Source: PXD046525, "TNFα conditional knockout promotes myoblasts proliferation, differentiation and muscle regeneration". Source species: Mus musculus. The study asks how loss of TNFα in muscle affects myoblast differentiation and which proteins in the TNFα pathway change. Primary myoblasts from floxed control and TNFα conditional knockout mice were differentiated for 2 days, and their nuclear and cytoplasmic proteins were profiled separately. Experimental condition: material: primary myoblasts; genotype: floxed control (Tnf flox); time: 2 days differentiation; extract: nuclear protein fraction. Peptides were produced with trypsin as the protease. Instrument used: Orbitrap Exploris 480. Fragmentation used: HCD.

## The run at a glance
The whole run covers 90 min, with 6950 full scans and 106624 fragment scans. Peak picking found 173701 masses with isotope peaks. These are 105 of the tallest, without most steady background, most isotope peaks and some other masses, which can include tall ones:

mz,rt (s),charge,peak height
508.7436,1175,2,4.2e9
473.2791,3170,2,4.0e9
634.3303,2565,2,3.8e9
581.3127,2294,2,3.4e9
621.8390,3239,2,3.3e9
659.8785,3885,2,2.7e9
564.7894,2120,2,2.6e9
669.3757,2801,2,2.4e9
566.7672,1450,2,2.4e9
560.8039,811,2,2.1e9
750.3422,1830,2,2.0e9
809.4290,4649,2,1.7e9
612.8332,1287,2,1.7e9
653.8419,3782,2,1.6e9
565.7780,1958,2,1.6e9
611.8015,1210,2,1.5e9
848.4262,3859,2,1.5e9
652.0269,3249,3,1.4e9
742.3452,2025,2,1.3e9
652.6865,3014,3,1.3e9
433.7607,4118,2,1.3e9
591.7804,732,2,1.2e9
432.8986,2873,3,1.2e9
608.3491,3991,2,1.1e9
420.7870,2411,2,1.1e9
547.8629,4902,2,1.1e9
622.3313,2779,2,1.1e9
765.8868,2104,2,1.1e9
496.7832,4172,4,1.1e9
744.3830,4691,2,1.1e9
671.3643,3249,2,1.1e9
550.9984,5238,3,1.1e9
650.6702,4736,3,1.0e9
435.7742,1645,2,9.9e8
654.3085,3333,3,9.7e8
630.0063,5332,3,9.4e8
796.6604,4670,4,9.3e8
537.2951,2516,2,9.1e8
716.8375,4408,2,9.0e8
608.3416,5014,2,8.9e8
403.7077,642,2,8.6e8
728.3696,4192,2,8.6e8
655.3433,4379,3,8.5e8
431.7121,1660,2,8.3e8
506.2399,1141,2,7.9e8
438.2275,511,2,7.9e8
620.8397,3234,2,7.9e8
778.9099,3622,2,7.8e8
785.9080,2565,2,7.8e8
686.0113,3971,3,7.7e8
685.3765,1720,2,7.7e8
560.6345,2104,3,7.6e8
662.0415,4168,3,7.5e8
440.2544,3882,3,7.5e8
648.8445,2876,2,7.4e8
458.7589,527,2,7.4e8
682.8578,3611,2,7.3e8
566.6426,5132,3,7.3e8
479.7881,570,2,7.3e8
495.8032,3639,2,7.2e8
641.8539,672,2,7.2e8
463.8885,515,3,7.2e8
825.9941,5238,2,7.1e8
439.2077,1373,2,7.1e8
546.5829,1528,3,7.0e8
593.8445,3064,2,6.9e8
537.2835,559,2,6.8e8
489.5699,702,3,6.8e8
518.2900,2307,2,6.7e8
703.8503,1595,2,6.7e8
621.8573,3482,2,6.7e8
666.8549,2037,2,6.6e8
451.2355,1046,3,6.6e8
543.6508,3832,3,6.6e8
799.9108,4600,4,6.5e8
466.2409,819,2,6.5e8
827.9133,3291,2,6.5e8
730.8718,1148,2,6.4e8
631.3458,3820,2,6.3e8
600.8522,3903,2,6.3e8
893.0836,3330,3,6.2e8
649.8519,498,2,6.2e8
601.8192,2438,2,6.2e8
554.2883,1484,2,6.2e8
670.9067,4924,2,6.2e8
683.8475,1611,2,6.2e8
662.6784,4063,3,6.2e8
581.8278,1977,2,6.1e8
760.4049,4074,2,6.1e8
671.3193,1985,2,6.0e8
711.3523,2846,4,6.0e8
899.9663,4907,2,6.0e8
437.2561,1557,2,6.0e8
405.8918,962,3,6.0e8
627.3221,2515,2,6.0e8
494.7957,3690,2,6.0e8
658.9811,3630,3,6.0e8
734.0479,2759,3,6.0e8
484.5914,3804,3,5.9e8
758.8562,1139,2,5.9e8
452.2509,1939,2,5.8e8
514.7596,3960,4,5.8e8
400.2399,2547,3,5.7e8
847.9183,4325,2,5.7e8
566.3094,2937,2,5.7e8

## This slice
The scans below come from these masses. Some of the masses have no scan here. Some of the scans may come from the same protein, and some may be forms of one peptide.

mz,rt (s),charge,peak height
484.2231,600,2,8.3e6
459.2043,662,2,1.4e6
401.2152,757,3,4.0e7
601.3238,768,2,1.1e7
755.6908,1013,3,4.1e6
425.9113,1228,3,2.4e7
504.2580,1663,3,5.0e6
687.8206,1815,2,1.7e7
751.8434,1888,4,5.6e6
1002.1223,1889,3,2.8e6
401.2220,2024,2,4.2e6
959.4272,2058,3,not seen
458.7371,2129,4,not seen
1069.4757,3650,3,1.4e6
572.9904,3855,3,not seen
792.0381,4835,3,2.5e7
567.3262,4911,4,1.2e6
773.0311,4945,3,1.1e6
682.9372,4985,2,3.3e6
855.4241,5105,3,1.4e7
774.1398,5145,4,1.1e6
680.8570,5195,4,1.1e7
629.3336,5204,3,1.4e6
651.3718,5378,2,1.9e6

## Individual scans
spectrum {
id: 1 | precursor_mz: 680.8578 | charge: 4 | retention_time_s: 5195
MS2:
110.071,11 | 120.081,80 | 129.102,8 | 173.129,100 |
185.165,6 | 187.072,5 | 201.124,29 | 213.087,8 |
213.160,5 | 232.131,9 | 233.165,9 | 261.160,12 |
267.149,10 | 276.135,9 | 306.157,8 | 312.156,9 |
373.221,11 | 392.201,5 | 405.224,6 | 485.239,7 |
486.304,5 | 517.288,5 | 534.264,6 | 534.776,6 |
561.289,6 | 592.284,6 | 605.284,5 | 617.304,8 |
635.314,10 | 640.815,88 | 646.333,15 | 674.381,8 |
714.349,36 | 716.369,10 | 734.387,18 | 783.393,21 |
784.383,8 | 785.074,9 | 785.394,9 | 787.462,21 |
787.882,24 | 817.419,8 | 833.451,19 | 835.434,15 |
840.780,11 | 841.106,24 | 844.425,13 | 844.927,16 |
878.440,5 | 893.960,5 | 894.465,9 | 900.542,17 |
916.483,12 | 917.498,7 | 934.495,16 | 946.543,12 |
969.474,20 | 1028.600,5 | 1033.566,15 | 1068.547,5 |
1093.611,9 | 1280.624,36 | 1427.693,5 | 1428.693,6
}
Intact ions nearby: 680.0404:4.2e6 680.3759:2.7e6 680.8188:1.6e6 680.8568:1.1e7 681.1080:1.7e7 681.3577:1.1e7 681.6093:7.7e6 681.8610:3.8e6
Candidates:
1) TVPAHVETVVLFFPDVWHC(+57.02)LPTR (confidence 0.98)
Source protein: Cell division cycle and apoptosis regulator protein 1 (Ccar1, Q8CH18)
Peak assignments:
110.071: Imm-H
120.081: Imm-F
173.129: a2
185.165: VL-CO internal
201.124: b2
213.087: PD internal
213.160: VL internal
233.165: LF-CO internal
261.160: LF internal
306.157: PAH internal
312.156: PDV internal
373.221: y3
392.201: y6(2+)
405.224: VPAH internal
485.239: y7(2+)
486.304: y4
517.288: b10(2+)
534.264: PAHVE internal
534.776: y8(2+)
592.284: y9(2+)
635.314: PAHVET internal
640.815: y10(2+)
646.333: y5
714.349: y11(2+)
716.369: b7-H2O
734.387: b7
783.393: y6
787.882: y12(2+)
817.419: b8-H2O
835.434: b8
844.425: y13(2+)
844.927: y13(2+) 13C
893.960: y14(2+)
894.465: y14(2+) 13C
916.483: b9-H2O
934.495: b9
969.474: y7
1033.566: b10
1068.547: y8
1280.624: y10
1427.693: y11
1428.693: y11 13C

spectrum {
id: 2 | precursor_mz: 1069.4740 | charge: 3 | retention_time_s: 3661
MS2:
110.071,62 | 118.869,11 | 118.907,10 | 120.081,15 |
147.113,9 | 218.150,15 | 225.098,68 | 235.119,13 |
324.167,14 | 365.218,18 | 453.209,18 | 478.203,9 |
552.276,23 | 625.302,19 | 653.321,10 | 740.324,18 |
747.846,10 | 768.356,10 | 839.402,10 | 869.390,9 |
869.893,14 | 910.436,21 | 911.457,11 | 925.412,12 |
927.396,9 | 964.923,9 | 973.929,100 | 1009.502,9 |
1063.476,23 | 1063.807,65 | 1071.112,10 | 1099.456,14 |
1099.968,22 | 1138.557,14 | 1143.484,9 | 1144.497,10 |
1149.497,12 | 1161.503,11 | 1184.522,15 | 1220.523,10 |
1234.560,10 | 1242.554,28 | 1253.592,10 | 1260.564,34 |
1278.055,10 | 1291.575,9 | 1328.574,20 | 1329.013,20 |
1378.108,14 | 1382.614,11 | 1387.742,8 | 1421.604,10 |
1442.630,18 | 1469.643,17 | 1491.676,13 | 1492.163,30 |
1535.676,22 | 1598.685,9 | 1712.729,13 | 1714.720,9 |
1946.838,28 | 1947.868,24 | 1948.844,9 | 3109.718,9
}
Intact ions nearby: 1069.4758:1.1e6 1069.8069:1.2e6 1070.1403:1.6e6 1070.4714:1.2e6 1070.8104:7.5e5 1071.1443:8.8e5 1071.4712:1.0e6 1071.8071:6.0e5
Candidates:
1) HSVEVTNC(+57.02)FSVPHNESEDEVAVDMEFAK (confidence 0.99)
Source protein: Eukaryotic translation initiation factor 3 subunit F (Eif3f, Q9DCH4)
Peak assignments:
110.071: Imm-H
120.081: Imm-F
147.113: y1
218.150: y2
225.098: b2
235.119: PH internal
324.167: b3
365.218: y3
453.209: b4
478.203: PHNE internal
552.276: b5
625.302: y5
653.321: b6
740.324: y6
747.846: b13(2+)
839.402: y7
869.390: b15(2+)
869.893: b15(2+) 13C
910.436: y8
925.412: y16(2+)
927.396: b8
964.923: y17-H2O(2+)
973.929: y17(2+)
1009.502: y9
1063.476: precursor-H2O(3+)
1063.807: precursor-NH3(3+)
1099.456: b19(2+)
1138.557: y10
1143.484: b10-H2O
1144.497: b10-H2O 13C
1161.503: b10
1184.522: b21(2+)
1220.523: y21(2+)
1242.554: b11-H2O
1253.592: y11
1260.564: b11
1291.575: b23(2+)
1382.614: y12
1421.604: b25(2+)
1469.643: y13
1491.676: y26(2+)
1598.685: y14
1712.729: y15
1946.838: y17

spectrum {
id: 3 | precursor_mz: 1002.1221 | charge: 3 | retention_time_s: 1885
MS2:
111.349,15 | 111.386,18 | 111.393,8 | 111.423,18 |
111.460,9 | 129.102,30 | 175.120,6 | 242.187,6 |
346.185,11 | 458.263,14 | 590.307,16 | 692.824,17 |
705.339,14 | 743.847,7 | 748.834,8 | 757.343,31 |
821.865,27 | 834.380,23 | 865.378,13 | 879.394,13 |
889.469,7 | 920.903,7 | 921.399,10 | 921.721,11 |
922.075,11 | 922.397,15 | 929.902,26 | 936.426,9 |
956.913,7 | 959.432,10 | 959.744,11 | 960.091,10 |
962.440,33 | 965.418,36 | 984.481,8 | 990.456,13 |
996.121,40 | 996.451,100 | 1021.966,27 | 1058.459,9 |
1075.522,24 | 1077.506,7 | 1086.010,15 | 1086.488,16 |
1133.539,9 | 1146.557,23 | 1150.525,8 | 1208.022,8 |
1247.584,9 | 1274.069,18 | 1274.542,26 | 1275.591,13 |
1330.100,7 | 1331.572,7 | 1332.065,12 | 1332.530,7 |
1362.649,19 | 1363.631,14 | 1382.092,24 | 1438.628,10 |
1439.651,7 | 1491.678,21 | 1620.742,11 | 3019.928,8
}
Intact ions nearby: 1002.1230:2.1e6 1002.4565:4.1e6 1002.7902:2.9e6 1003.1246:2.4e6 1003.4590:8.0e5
Candidates:
1) KLTDTSKDDENHEESEALQEDMLGNR (confidence 0.99)
Source protein: Cell division cycle and apoptosis regulator protein 1 (Ccar1, Q8CH18)
Peak assignments:
175.120: y1
242.187: b2
346.185: y3
458.263: b4
590.307: y5
692.824: b12(2+)
705.339: y6
748.834: b13-NH3(2+)
757.343: b13(2+)
821.865: b14(2+)
834.380: y7
865.378: b15(2+)
879.394: y15(2+)
889.469: b8
920.903: b16-H2O(2+)
921.399: b16-NH3(2+)
929.902: b16(2+)
936.426: y16(2+)
956.913: b17-NH3(2+)
962.440: y8
965.418: b17(2+)
996.121: precursor-H2O(3+)
996.451: precursor-NH3(3+)
1021.966: b18(2+)
1058.459: y18(2+)
1075.522: y9
1086.010: b19(2+)
1133.539: b10
1146.557: y10
1150.525: b20(2+)
1208.022: b21(2+)
1247.584: b11
1274.069: y22(2+)
1275.591: y11
1330.100: b23(2+)
1331.572: y23(2+)
1332.065: y23(2+) 13C
1362.649: y12
1382.092: y24(2+)
1438.628: y25(2+)
1491.678: y13
1620.742: y14

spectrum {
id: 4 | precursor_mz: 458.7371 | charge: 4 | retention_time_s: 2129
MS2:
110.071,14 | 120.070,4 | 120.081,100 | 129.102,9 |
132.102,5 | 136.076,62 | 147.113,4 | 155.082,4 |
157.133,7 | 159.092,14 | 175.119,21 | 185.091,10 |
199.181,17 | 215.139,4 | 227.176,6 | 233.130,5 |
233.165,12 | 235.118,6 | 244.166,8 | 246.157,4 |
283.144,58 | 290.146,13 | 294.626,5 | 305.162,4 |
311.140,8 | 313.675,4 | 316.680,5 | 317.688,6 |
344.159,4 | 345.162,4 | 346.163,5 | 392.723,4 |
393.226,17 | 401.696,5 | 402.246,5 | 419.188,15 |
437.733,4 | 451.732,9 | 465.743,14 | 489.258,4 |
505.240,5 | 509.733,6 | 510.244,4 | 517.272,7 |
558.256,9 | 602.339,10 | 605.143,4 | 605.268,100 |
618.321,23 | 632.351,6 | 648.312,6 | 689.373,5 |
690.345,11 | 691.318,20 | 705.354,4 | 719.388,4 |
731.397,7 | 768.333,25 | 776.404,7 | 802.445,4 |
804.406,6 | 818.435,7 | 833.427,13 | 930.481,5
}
Candidates:
1) KQHPYTFPGGSGT(-18.01)VFAR (confidence 0.80)
2) something unlisted (confidence 0.20)
Source protein: Polypeptide N-acetylgalactosaminyltransferase 2 (Galnt2, Q6PB93), if the peptide is right
Peak assignments:
110.071: Imm-H
120.081: b2-H2O(2+)
136.076: Imm-Y
175.119: y1
246.157: y2
316.680: y6(2+)
393.226: y3
451.732: b7(2+)
465.743: y10(2+)
632.351: y6
719.388: y7
776.404: y8
833.427: y9
930.481: y10

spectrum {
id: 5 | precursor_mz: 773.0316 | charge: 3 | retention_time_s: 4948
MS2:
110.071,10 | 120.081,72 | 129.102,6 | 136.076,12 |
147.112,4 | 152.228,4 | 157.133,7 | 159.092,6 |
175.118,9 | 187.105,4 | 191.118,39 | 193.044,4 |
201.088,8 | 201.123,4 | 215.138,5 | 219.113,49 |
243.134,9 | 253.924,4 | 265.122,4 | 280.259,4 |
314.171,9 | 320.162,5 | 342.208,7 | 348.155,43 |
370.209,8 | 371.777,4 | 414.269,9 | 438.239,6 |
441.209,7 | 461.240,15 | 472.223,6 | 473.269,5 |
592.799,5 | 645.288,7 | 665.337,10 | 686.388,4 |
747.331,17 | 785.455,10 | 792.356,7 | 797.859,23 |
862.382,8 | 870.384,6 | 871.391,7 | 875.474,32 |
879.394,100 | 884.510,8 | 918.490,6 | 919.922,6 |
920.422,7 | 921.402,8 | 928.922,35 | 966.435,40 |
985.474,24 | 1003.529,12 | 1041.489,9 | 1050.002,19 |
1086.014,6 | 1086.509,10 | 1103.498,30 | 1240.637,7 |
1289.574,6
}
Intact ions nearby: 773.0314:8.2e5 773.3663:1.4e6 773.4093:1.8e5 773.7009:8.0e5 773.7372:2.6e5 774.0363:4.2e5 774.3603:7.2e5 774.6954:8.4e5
Candidates:
1) FAELVYTGFWHSPECEFVR (confidence 0.99)
Source protein: Argininosuccinate synthase (Ass1, P16460)
Peak assignments:
110.071: Imm-H
120.081: Imm-F
136.076: Imm-Y
159.092: Imm-W
175.118: y1
191.118: a2
201.088: AE internal
215.138: EL-CO internal
219.113: b2
243.134: EL internal
314.171: AEL internal
320.162: a3
348.155: b3
461.240: b4
645.288: y10(2+)
747.331: y12(2+)
797.859: y13(2+)
862.382: y7-NH3
870.384: y14-H2O(2+)
879.394: y7
919.922: y15-H2O(2+)
920.422: y15-NH3(2+)
928.922: y15(2+)
966.435: y8
985.474: y16(2+)
1041.489: y17-NH3(2+)
1050.002: y17(2+)
1103.498: y9
1289.574: y10

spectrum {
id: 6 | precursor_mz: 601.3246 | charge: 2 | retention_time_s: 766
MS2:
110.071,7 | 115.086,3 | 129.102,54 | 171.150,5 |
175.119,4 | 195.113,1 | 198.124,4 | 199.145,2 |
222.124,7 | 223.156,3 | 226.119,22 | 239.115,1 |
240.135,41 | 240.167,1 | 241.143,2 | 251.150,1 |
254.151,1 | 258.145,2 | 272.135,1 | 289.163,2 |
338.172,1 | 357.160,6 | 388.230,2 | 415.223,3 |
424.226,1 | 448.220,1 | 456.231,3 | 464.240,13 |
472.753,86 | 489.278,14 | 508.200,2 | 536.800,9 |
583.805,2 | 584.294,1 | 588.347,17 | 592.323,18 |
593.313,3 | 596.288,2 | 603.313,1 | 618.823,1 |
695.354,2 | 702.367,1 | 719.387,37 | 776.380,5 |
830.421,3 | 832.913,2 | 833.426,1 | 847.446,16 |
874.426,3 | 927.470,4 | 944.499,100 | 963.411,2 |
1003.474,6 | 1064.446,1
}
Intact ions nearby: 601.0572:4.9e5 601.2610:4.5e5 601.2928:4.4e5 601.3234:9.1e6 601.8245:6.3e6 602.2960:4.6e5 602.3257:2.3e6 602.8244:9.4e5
Candidates:
1) EKPQMVTVNR (confidence 0.99)
Source protein: Cell division cycle and apoptosis regulator protein 1 (Ccar1, Q8CH18)
Peak assignments:
175.119: y1
198.124: PQ-CO internal
226.119: PQ internal
240.135: b2-H2O
258.145: b2
272.135: y2-NH3
289.163: y2
338.172: b3-NH3
357.160: PQM internal
388.230: y3
415.223: y7-H2O(2+)
424.226: y7(2+)
456.231: PQMV internal
464.240: y8-NH3(2+)
472.753: y8(2+)
489.278: y4
536.800: y9(2+)
588.347: y5
596.288: b5-H2O
695.354: b6-H2O
702.367: y6-NH3
719.387: y6
830.421: y7-NH3
847.446: y7
927.470: y8-NH3
944.499: y8

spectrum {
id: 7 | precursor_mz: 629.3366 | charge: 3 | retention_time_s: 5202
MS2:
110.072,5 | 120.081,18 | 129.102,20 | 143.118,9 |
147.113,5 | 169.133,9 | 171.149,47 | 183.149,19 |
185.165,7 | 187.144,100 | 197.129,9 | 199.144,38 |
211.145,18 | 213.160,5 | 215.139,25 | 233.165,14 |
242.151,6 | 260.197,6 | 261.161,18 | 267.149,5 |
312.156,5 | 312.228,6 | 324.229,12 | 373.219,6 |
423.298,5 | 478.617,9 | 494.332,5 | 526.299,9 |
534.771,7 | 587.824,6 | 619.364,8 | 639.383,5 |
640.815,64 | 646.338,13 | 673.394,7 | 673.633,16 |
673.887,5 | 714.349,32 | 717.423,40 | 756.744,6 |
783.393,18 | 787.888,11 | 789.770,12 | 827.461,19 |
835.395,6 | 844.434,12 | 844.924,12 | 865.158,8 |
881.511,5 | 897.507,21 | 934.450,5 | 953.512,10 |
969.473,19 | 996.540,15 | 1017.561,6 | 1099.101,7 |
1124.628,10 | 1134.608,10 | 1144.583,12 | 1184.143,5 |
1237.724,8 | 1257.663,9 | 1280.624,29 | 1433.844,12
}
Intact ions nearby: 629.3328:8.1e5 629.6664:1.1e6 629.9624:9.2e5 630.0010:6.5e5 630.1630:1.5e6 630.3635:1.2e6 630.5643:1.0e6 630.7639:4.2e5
Relative to scan 1, this peptide measures about 834.41 Da lighter. Shared peaks include that scan's y6, y7, y8(2+), y10, y10(2+), y11(2+), y12(2+) and y13(2+).
Candidates:
1) VVLFFPDVWHC(+57.02)LPTR (confidence 0.90)
Source protein: Cell division cycle and apoptosis regulator protein 1 (Ccar1, Q8CH18)
Peak assignments:
110.072: Imm-H
120.081: Imm-F
171.149: a2
199.144: b2
312.156: PDV internal
312.228: b3
373.219: y3
534.771: y8(2+)
640.815: y10(2+)
646.338: y5
714.349: y11(2+)
783.393: y6
787.888: y12(2+)
844.434: y13(2+)
969.473: y7
1280.624: y10

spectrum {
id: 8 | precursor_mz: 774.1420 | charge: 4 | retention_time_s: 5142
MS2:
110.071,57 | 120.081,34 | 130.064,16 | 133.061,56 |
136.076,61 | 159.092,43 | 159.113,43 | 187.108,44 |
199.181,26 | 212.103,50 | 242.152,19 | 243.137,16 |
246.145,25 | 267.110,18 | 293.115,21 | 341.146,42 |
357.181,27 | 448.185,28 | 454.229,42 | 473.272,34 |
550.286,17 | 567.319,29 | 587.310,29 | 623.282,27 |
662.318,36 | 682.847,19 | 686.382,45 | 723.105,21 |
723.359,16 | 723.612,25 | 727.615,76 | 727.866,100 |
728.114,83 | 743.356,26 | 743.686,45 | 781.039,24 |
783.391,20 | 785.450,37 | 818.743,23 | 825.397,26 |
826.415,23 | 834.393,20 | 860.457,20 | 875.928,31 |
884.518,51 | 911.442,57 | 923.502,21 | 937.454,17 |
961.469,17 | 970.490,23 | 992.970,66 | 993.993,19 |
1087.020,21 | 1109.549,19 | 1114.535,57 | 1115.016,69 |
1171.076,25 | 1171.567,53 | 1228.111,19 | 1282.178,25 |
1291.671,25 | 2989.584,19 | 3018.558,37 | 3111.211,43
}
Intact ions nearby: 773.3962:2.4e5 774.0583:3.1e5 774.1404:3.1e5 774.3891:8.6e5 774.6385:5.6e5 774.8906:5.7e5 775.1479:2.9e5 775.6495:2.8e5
Candidates:
1) VSPNELILGWYATGHDITEHSVLIHEY (confidence 0.90)
Source protein: Eukaryotic translation initiation factor 3 subunit F (Eif3f, Q9DCH4)
Peak assignments:
110.071: Imm-H
136.076: Imm-Y
159.092: Imm-W
159.113: a2
187.108: b2
293.115: y2-H2O
341.146: PNE internal
357.181: NEL internal
448.185: y3
454.229: PNEL internal
567.319: PNELI internal
662.318: y17(3+)
727.615: y25(4+)
727.866: y25(4+) 13C
728.114: y25(4+) 13C2
743.356: y19(3+)
743.686: y19(3+) 13C
781.039: y20(3+)
818.743: y21(3+)
825.397: y14(2+)
860.457: y7
875.928: y15(2+)
911.442: y16(2+)
923.502: b9
937.454: y24(3+)
992.970: y17(2+)
1114.535: y19(2+)
1171.076: y20(2+)

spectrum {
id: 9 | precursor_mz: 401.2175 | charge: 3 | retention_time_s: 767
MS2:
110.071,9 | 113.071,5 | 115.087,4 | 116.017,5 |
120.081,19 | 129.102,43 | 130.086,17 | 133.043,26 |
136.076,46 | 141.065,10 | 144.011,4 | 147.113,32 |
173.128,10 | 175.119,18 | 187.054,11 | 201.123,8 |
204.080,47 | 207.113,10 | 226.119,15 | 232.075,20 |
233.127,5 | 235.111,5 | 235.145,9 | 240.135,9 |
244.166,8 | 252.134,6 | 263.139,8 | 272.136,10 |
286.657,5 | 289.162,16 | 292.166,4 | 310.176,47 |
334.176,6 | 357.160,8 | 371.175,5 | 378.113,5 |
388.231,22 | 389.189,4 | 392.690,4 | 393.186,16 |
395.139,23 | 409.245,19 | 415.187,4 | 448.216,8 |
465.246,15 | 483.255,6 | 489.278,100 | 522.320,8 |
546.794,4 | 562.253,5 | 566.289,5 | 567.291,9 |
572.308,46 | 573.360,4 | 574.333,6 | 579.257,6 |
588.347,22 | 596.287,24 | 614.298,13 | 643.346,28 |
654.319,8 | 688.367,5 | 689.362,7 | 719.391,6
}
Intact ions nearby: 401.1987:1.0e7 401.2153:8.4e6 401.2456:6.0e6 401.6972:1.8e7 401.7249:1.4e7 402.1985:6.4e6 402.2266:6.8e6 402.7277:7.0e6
The same neutral mass as scan 6, in a different charge state and at about the same time. The peaks in common include scan 6's y1, y2, y3, y4, y5 and y6.
Candidates:
1) EKPQMVTVNR (confidence 0.99)
Source protein: Cell division cycle and apoptosis regulator protein 1 (Ccar1, Q8CH18)
Peak assignments:
175.119: y1
233.127: b4-H2O(2+)
240.135: b2-H2O
272.136: y2-NH3
289.162: y2
357.160: PQM internal
388.231: y3
465.246: b4-H2O
483.255: b4
489.278: y4
588.347: y5
596.287: b5-H2O
614.298: b5
719.391: y6

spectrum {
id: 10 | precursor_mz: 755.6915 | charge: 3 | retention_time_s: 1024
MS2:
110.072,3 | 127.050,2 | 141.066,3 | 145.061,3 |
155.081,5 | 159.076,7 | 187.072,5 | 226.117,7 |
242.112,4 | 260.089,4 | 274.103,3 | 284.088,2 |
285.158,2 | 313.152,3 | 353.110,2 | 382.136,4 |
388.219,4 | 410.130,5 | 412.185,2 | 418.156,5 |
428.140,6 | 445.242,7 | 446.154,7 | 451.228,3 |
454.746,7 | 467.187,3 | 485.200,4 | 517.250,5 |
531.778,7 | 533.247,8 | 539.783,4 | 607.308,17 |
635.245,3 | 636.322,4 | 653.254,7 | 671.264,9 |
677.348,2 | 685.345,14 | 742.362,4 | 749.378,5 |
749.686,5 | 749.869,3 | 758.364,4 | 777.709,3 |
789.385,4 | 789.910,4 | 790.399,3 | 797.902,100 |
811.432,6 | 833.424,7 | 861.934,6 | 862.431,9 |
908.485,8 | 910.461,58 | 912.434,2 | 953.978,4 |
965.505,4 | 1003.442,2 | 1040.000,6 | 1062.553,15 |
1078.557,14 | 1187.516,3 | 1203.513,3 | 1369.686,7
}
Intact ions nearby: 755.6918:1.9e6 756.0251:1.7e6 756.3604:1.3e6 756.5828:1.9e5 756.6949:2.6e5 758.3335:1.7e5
Candidates: no peptide assigned

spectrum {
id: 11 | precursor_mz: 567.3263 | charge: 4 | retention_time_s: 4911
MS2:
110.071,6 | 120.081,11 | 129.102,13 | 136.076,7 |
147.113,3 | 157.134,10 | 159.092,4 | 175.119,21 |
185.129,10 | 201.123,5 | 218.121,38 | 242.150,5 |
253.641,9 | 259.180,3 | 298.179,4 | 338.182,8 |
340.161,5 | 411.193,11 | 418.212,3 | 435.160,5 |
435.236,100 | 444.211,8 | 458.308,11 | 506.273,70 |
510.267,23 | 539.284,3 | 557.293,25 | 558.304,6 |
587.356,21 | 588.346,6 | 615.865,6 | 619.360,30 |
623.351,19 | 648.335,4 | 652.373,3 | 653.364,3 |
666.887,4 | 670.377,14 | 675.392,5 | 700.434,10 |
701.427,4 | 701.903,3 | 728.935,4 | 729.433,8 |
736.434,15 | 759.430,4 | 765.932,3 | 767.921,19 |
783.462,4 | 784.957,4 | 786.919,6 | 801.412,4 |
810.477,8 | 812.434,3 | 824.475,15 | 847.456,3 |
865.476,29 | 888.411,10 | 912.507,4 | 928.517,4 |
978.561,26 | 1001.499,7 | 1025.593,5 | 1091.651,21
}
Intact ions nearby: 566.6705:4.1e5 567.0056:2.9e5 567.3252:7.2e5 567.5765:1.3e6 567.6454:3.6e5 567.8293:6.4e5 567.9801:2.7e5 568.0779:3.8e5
Candidates:
1) TTHAVLLEIIKEEGLLAPYR (confidence 0.99)
Source protein: Peroxisomal membrane protein PMP34 (Slc25a17, O70579)
Peak assignments:
110.071: Imm-H
136.076: Imm-Y
157.134: LA-CO internal
175.119: y1
185.129: LA internal
218.121: y3(2+)
253.641: y4(2+)
338.182: y2
340.161: b3
411.193: b4
418.212: y3-NH3
435.236: y3
444.211: KEEG internal
506.273: y4
510.267: b5
619.360: y5
623.351: b6
736.434: b7
765.932: y13(2+)
767.921: b14(2+)
824.475: b15(2+)
847.456: b8-H2O
865.476: b8
978.561: b9
1091.651: b10

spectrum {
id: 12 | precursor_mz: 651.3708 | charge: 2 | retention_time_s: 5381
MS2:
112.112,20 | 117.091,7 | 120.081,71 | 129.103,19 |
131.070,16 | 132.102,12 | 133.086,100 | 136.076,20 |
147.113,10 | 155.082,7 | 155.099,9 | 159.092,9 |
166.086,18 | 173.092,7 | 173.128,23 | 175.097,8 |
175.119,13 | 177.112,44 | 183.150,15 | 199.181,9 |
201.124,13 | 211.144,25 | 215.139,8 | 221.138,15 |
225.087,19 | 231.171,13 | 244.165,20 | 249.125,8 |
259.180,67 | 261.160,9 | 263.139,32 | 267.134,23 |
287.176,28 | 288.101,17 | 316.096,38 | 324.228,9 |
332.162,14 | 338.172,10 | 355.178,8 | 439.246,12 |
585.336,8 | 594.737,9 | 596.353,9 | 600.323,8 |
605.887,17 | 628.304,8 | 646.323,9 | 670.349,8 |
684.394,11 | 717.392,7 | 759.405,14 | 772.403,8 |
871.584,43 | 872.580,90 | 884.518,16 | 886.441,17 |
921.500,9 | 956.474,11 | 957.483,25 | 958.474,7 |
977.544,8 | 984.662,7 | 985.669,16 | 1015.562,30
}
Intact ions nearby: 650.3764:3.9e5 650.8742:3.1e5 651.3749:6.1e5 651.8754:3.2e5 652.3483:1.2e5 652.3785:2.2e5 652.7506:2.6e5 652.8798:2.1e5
Candidates:
1) (+26.02)-FLMSLVNQVPK (confidence 0.65)
2) something unlisted (confidence 0.35)
Source protein: Eukaryotic translation initiation factor 3 subunit F (Eif3f, Q9DCH4), if the peptide is right
Peak assignments:
120.081: Imm-F
129.103: y1-H2O
147.113: y1
244.165: y2
259.180: a2
287.176: b2
332.162: LMS internal
585.336: y5
600.323: b5-H2O
684.394: y6
717.392: b6
884.518: y8
1015.562: y9

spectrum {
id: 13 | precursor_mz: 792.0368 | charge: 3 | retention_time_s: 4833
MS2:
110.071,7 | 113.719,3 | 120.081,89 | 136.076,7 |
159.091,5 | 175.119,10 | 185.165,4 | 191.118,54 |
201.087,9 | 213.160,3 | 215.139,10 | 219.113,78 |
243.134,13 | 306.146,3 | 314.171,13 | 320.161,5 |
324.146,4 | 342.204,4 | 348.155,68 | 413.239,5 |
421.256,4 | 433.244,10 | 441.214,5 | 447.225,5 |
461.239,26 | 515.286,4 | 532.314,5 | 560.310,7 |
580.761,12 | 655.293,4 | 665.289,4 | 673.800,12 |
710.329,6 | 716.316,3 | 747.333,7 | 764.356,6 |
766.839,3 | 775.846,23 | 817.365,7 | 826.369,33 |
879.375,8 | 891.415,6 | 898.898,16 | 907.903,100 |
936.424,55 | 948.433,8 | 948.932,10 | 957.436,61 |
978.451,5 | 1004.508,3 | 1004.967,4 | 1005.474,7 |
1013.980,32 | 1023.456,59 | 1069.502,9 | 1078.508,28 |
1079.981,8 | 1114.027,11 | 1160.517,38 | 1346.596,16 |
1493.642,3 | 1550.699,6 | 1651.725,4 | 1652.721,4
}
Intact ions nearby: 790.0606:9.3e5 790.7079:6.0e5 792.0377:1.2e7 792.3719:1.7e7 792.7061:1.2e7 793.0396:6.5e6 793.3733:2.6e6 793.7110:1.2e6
Compared with scan 5, the neutral mass is about 57.02 Da heavier. Recurring here: scan 5's b2, b3, b4 and y1. Shifted by that mass, divided by the ion's charge: that scan's y7 to 936.424, y8 to 1023.456, y9 to 1160.517, y10 to 1346.596, y10(2+) to 673.800.
Candidates:
1) FAELVYTGFWHSPEC(+57.02)EFVR (confidence 0.99)
Source protein: Argininosuccinate synthase (Ass1, P16460)
Peak assignments:
110.071: Imm-H
120.081: Imm-F
136.076: Imm-Y
159.091: Imm-W
175.119: y1
185.165: LV-CO internal
191.118: a2
201.087: AE internal
213.160: LV internal
215.139: EL-CO internal
219.113: b2
243.134: EL internal
306.146: TGF internal
314.171: AEL internal
320.161: a3
324.146: WH internal
342.204: ELV internal
348.155: b3
413.239: AELV internal
421.256: y3
433.244: a4
461.239: b4
532.314: a5
560.310: b5
580.761: y9(2+)
665.289: y10-NH3(2+)
673.800: y10(2+)
710.329: y5
747.333: y11(2+)
766.839: y12-H2O(2+)
775.846: y12(2+)
817.365: y13-H2O(2+)
826.369: y13(2+)
898.898: y14-H2O(2+)
907.903: y14(2+)
936.424: y7
948.433: y15-H2O(2+)
948.932: y15-H2O(2+) 13C
957.436: y15(2+)
1004.967: y16-H2O(2+)
1005.474: y16-H2O(2+) 13C
1013.980: y16(2+)
1023.456: y8
1069.502: y17-H2O(2+)
1078.508: y17(2+)
1114.027: y18(2+)
1160.517: y9
1346.596: y10
1651.725: y13
1652.721: y13 13C

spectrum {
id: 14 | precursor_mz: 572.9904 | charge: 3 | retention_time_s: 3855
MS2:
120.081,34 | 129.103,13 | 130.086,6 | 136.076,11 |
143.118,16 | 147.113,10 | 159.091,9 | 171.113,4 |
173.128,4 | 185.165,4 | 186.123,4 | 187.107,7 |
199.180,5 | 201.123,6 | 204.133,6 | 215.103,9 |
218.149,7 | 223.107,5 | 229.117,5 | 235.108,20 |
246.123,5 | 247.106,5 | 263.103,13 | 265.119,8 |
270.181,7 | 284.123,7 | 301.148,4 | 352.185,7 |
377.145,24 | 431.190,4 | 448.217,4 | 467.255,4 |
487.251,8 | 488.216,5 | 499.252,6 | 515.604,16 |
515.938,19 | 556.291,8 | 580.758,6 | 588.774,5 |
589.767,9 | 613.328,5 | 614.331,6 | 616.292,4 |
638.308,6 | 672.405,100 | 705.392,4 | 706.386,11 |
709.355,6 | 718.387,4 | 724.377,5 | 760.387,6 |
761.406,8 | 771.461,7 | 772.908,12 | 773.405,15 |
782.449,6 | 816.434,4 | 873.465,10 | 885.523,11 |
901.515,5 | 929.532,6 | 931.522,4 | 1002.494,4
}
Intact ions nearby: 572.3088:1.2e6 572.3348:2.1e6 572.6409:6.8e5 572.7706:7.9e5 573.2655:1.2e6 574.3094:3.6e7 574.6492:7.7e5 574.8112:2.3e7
Candidates: not identified

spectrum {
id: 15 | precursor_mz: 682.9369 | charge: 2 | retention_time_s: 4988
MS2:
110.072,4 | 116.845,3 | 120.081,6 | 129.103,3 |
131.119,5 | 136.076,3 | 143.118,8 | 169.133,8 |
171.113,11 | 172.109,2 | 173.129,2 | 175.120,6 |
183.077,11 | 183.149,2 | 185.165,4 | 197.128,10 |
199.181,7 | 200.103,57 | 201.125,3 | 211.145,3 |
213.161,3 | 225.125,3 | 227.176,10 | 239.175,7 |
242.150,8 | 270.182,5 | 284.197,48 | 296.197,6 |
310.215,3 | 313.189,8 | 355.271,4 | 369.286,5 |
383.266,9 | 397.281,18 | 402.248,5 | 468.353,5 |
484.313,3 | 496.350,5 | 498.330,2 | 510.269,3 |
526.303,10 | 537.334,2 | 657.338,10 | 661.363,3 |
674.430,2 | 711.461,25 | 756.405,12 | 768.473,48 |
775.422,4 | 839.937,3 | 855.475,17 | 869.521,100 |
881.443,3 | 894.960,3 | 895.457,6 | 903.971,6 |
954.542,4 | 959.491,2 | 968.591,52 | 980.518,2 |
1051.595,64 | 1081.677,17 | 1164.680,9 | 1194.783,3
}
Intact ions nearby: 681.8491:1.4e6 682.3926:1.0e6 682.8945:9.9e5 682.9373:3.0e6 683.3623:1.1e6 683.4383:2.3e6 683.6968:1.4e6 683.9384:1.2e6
Candidates:
1) GLLLVTGPLVINR (confidence 0.99)
Source protein: Large ribosomal subunit protein eL6 (Rpl6, P47911)
Peak assignments:
143.118: a2
171.113: b2
173.129: VT-CO internal
175.120: y1
183.149: PL-CO internal
185.165: LV-CO internal
199.181: LL-CO internal
201.125: VT internal
211.145: PL internal
213.161: LV internal
227.176: LL internal
284.197: b3
310.215: PLV internal
369.286: a4
397.281: b4
402.248: y3
468.353: a5
496.350: b5
768.473: y7
869.521: y8
968.591: y9
1081.677: y10

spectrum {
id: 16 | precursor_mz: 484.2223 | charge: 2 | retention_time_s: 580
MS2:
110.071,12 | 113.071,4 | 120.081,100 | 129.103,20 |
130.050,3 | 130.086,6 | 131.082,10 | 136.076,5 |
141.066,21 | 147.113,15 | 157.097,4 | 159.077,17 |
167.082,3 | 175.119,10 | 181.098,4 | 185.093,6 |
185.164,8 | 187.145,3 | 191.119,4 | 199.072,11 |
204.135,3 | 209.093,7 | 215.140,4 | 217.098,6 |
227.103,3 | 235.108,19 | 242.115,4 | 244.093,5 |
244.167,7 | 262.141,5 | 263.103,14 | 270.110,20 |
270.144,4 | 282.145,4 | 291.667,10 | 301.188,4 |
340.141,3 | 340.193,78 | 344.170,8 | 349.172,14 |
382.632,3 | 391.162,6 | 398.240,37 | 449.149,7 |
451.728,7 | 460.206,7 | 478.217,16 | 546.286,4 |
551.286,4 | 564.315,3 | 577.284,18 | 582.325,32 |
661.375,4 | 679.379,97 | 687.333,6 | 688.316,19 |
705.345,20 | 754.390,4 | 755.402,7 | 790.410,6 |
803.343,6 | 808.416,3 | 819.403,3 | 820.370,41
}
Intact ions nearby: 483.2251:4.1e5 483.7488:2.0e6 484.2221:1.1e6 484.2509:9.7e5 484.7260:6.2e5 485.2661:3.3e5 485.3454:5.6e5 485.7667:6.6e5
Candidates:
1) FN(+0.98)QVESDK (confidence 0.99)
Source protein: Polypeptide N-acetylgalactosaminyltransferase 2 (Galnt2, Q6PB93)
Peak assignments:
120.081: Imm-F
129.103: y1-H2O
130.086: y1-NH3
147.113: y1
235.108: a2
262.141: y2
263.103: b2
344.170: y6-H2O(2+)
349.172: y3
391.162: b3
460.206: y4-H2O
478.217: y4
577.284: y5
687.333: y6-H2O
688.316: y6-NH3
705.345: y6
803.343: y7-NH3
820.370: y7

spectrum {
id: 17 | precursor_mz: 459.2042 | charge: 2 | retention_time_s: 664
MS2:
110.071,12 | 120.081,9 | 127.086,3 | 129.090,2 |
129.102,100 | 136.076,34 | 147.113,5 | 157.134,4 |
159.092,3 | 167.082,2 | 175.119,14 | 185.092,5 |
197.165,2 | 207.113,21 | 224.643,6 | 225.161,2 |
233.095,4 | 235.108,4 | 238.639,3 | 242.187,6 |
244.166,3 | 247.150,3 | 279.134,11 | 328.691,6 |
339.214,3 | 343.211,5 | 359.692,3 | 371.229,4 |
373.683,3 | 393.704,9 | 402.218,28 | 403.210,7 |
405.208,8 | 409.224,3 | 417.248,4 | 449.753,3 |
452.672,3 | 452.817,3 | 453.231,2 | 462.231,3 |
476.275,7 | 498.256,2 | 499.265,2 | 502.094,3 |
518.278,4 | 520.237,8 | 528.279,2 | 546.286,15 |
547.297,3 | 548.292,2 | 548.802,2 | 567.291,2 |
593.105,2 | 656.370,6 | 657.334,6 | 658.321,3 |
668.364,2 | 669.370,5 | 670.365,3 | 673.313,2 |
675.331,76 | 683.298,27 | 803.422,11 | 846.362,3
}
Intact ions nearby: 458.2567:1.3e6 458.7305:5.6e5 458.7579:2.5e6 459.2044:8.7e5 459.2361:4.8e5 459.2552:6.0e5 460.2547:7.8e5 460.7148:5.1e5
Candidates:
1) AYYDTER (confidence 0.80)
2) something unlisted (confidence 0.20)
Source protein: Eukaryotic translation initiation factor 3 subunit F (Eif3f, Q9DCH4), if the peptide is right
Peak assignments:
136.076: Imm-Y
175.119: y1
207.113: a2
235.108: b2
405.208: y3
520.237: y4
683.298: y5
846.362: y6

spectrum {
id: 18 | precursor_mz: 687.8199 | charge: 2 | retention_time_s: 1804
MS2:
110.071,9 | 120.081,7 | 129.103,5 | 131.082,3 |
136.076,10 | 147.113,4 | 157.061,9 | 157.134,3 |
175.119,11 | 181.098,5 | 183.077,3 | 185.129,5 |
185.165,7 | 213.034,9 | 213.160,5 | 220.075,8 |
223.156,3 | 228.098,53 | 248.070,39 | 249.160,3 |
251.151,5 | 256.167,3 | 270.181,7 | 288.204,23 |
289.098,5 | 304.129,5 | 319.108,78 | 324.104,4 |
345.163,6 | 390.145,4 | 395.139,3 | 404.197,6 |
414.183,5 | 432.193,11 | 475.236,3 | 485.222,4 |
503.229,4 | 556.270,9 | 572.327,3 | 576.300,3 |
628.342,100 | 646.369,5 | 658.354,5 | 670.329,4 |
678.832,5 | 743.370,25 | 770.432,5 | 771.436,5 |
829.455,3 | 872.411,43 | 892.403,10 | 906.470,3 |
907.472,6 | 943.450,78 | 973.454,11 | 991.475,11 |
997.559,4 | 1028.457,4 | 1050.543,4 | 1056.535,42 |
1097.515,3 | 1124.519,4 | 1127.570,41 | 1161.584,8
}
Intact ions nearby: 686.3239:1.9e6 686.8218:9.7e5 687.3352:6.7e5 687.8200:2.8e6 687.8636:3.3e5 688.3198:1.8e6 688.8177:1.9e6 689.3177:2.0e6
Candidates:
1) SC(+57.02)ALAEDPQDLR (confidence 0.99)
Source protein: Cell division cycle and apoptosis regulator protein 1 (Ccar1, Q8CH18)
Peak assignments:
157.134: AL-CO internal
175.119: y1
185.129: AL internal
220.075: a2
248.070: b2
256.167: ALA internal
288.204: y2
319.108: b3
404.197: a4
414.183: b4-H2O
432.193: b4
475.236: a5
485.222: b5-H2O
503.229: b5
628.342: y5
743.370: y6
872.411: y7
943.450: y8
1056.535: y9
1127.570: y10

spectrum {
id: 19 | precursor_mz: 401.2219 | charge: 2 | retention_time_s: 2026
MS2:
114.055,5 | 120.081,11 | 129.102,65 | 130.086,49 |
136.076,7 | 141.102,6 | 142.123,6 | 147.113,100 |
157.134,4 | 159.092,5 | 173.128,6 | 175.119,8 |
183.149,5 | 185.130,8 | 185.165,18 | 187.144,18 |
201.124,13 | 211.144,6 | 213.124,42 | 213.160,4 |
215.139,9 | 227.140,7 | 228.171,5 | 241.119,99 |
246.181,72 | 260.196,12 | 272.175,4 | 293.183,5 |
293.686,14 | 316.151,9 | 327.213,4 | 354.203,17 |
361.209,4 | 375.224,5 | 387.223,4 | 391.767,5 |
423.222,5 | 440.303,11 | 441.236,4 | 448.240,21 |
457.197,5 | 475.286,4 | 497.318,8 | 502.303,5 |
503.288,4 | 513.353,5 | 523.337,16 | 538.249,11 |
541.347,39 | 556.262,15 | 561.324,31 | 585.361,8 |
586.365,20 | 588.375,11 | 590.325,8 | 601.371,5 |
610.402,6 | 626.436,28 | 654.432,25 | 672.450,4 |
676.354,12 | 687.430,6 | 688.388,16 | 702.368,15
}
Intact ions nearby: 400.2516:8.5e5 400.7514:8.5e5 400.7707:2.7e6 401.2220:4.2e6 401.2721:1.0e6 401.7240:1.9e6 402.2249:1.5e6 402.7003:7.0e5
Candidates:
1) (+26.02)-VDISDVK (confidence 0.85)
2) something unlisted (confidence 0.15)
Source protein: Large ribosomal subunit protein eL6 (Rpl6, P47911)
Peak assignments:
129.102: y1-H2O
130.086: y1-NH3
147.113: y1
173.128: IS-CO internal
201.124: IS internal
213.124: a2
228.171: y2-H2O
241.119: b2
246.181: y2
316.151: DIS internal
354.203: b3
361.209: y3
423.222: b4-H2O
441.236: b4
448.240: y4
538.249: b5-H2O
556.262: b5
561.324: y5
676.354: y6

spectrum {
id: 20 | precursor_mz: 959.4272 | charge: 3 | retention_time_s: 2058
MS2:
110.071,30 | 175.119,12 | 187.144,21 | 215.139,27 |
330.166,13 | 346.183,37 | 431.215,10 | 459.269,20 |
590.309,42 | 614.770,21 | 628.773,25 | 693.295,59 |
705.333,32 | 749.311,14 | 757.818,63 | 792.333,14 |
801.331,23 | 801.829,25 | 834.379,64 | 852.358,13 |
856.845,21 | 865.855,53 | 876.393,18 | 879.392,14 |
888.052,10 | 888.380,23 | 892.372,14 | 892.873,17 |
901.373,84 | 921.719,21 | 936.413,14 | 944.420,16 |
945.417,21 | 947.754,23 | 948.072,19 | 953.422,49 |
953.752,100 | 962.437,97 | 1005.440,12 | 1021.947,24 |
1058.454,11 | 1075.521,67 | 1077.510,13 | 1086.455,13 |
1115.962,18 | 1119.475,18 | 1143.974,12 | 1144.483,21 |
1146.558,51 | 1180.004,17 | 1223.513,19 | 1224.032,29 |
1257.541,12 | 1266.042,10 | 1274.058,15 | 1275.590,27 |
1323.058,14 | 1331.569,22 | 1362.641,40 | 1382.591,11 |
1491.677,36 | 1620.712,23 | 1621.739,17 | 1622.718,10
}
Relative to scan 3, the neutral mass is about 128.08 Da lighter. Recurring here: that scan's y12, y13, y14, y15(2+), y16(2+), y18(2+), y22(2+) and y23(2+). Shifted by that mass, divided by the ion's charge: scan 3's b10 to 1005.440 (b9 here), b11 to 1119.475 (b10 here), b12(2+) to 628.773 (b11(2+) here), b13(2+) to 693.295 (b12(2+) here), b14(2+) to 757.818 (b13(2+) here).
Candidates:
1) LTDTSKDDENHEESEALQEDMLGNR (confidence 0.99)
Source protein: Cell division cycle and apoptosis regulator protein 1 (Ccar1, Q8CH18)
Peak assignments:
110.071: Imm-H
175.119: y1
187.144: a2
215.139: b2
330.166: b3
346.183: y3
431.215: b4
459.269: y4
590.309: y5
628.773: b11(2+)
693.295: b12(2+)
705.333: y6
749.311: b13-NH3(2+)
757.818: b13(2+)
792.333: b14-H2O(2+)
801.331: b14(2+)
801.829: b14(2+) 13C
834.379: y7
856.845: b15-H2O(2+)
865.855: b15(2+)
876.393: b8
879.392: y15(2+)
892.372: b16-H2O(2+)
892.873: b16-H2O(2+) 13C
901.373: b16(2+)
936.413: y16(2+)
944.420: y8-H2O
945.417: y8-NH3
953.422: precursor-H2O(3+)
953.752: precursor-NH3(3+)
962.437: y8
1005.440: b9
1021.947: b18(2+)
1058.454: y18(2+)
1075.521: y9
1086.455: b19(2+)
1115.962: y19(2+)
1119.475: b10
1143.974: b20(2+)
1144.483: b20(2+) 13C
1146.558: y10
1180.004: y20(2+)
1266.042: b22(2+)
1274.058: y22(2+)
1275.590: y11
1323.058: y23-NH3(2+)
1331.569: y23(2+)
1362.641: y12
1491.677: y13
1620.712: y14

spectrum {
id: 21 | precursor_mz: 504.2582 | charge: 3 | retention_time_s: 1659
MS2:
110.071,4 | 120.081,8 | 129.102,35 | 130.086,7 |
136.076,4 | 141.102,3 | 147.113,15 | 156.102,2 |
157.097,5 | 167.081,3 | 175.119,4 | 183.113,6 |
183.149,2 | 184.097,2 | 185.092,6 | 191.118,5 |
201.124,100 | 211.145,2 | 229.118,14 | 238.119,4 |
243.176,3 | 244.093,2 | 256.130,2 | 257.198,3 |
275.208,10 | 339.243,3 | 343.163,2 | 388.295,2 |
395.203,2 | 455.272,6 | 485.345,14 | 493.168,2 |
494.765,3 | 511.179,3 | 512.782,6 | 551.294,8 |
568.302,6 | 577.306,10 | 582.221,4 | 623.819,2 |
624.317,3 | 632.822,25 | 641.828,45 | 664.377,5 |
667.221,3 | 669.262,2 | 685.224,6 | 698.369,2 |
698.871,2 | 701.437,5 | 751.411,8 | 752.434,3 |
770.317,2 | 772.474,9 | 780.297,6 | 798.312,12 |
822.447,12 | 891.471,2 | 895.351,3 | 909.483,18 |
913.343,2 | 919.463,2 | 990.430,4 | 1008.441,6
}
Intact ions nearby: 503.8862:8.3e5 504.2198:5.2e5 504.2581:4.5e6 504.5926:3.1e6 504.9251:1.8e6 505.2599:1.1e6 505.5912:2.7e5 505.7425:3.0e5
Candidates: not identified

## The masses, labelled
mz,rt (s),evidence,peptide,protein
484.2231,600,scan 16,FN(+0.98)QVESDK,Galnt2
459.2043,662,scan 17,AYYDTER (uncertain),"Eif3f, if the peptide is right"
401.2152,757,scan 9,EKPQMVTVNR,Ccar1
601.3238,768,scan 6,EKPQMVTVNR,Ccar1
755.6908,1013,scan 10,unknown,-
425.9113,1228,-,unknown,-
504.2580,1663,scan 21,unknown,-
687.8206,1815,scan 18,SC(+57.02)ALAEDPQDLR,Ccar1
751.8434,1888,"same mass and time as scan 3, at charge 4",KLTDTSKDDENHEESEALQEDMLGNR,Ccar1
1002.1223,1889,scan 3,KLTDTSKDDENHEESEALQEDMLGNR,Ccar1
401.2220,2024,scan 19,(+26.02)-VDISDVK,Rpl6
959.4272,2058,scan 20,LTDTSKDDENHEESEALQEDMLGNR,Ccar1
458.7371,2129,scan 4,KQHPYTFPGGSGT(-18.01)VFAR (uncertain),"Galnt2, if the peptide is right"
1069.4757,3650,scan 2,HSVEVTNC(+57.02)FSVPHNESEDEVAVDMEFAK,Eif3f
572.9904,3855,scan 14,unknown,-
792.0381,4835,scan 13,FAELVYTGFWHSPEC(+57.02)EFVR,Ass1
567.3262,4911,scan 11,TTHAVLLEIIKEEGLLAPYR,Slc25a17
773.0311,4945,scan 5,FAELVYTGFWHSPECEFVR,Ass1
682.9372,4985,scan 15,GLLLVTGPLVINR,Rpl6
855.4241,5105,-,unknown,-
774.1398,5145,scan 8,VSPNELILGWYATGHDITEHSVLIHEY,Eif3f
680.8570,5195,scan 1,TVPAHVETVVLFFPDVWHC(+57.02)LPTR,Ccar1
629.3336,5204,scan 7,VVLFFPDVWHC(+57.02)LPTR,Ccar1
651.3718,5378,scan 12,(+26.02)-FLMSLVNQVPK (uncertain),"Eif3f, if the peptide is right"

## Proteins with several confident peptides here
- Scans 1, 3, 6, 7, 9, 18 and 20: 6 peptides of Cell division cycle and apoptosis regulator protein 1 (Ccar1, Q8CH18). These scans cover residues 461-472, 558-580, 910-919 and 974-999 of its 1146 residues.
- Scans 2 and 8: 2 peptides of Eukaryotic translation initiation factor 3 subunit F (Eif3f, Q9DCH4). These scans cover residues 131-158 and 167-193 of its 361 residues. Scans 12 and 17 may belong here too.
- Scans 15 and 19: 2 peptides of Large ribosomal subunit protein eL6 (Rpl6, P47911). These scans cover residues 179-191 and 209-215 of its 296 residues.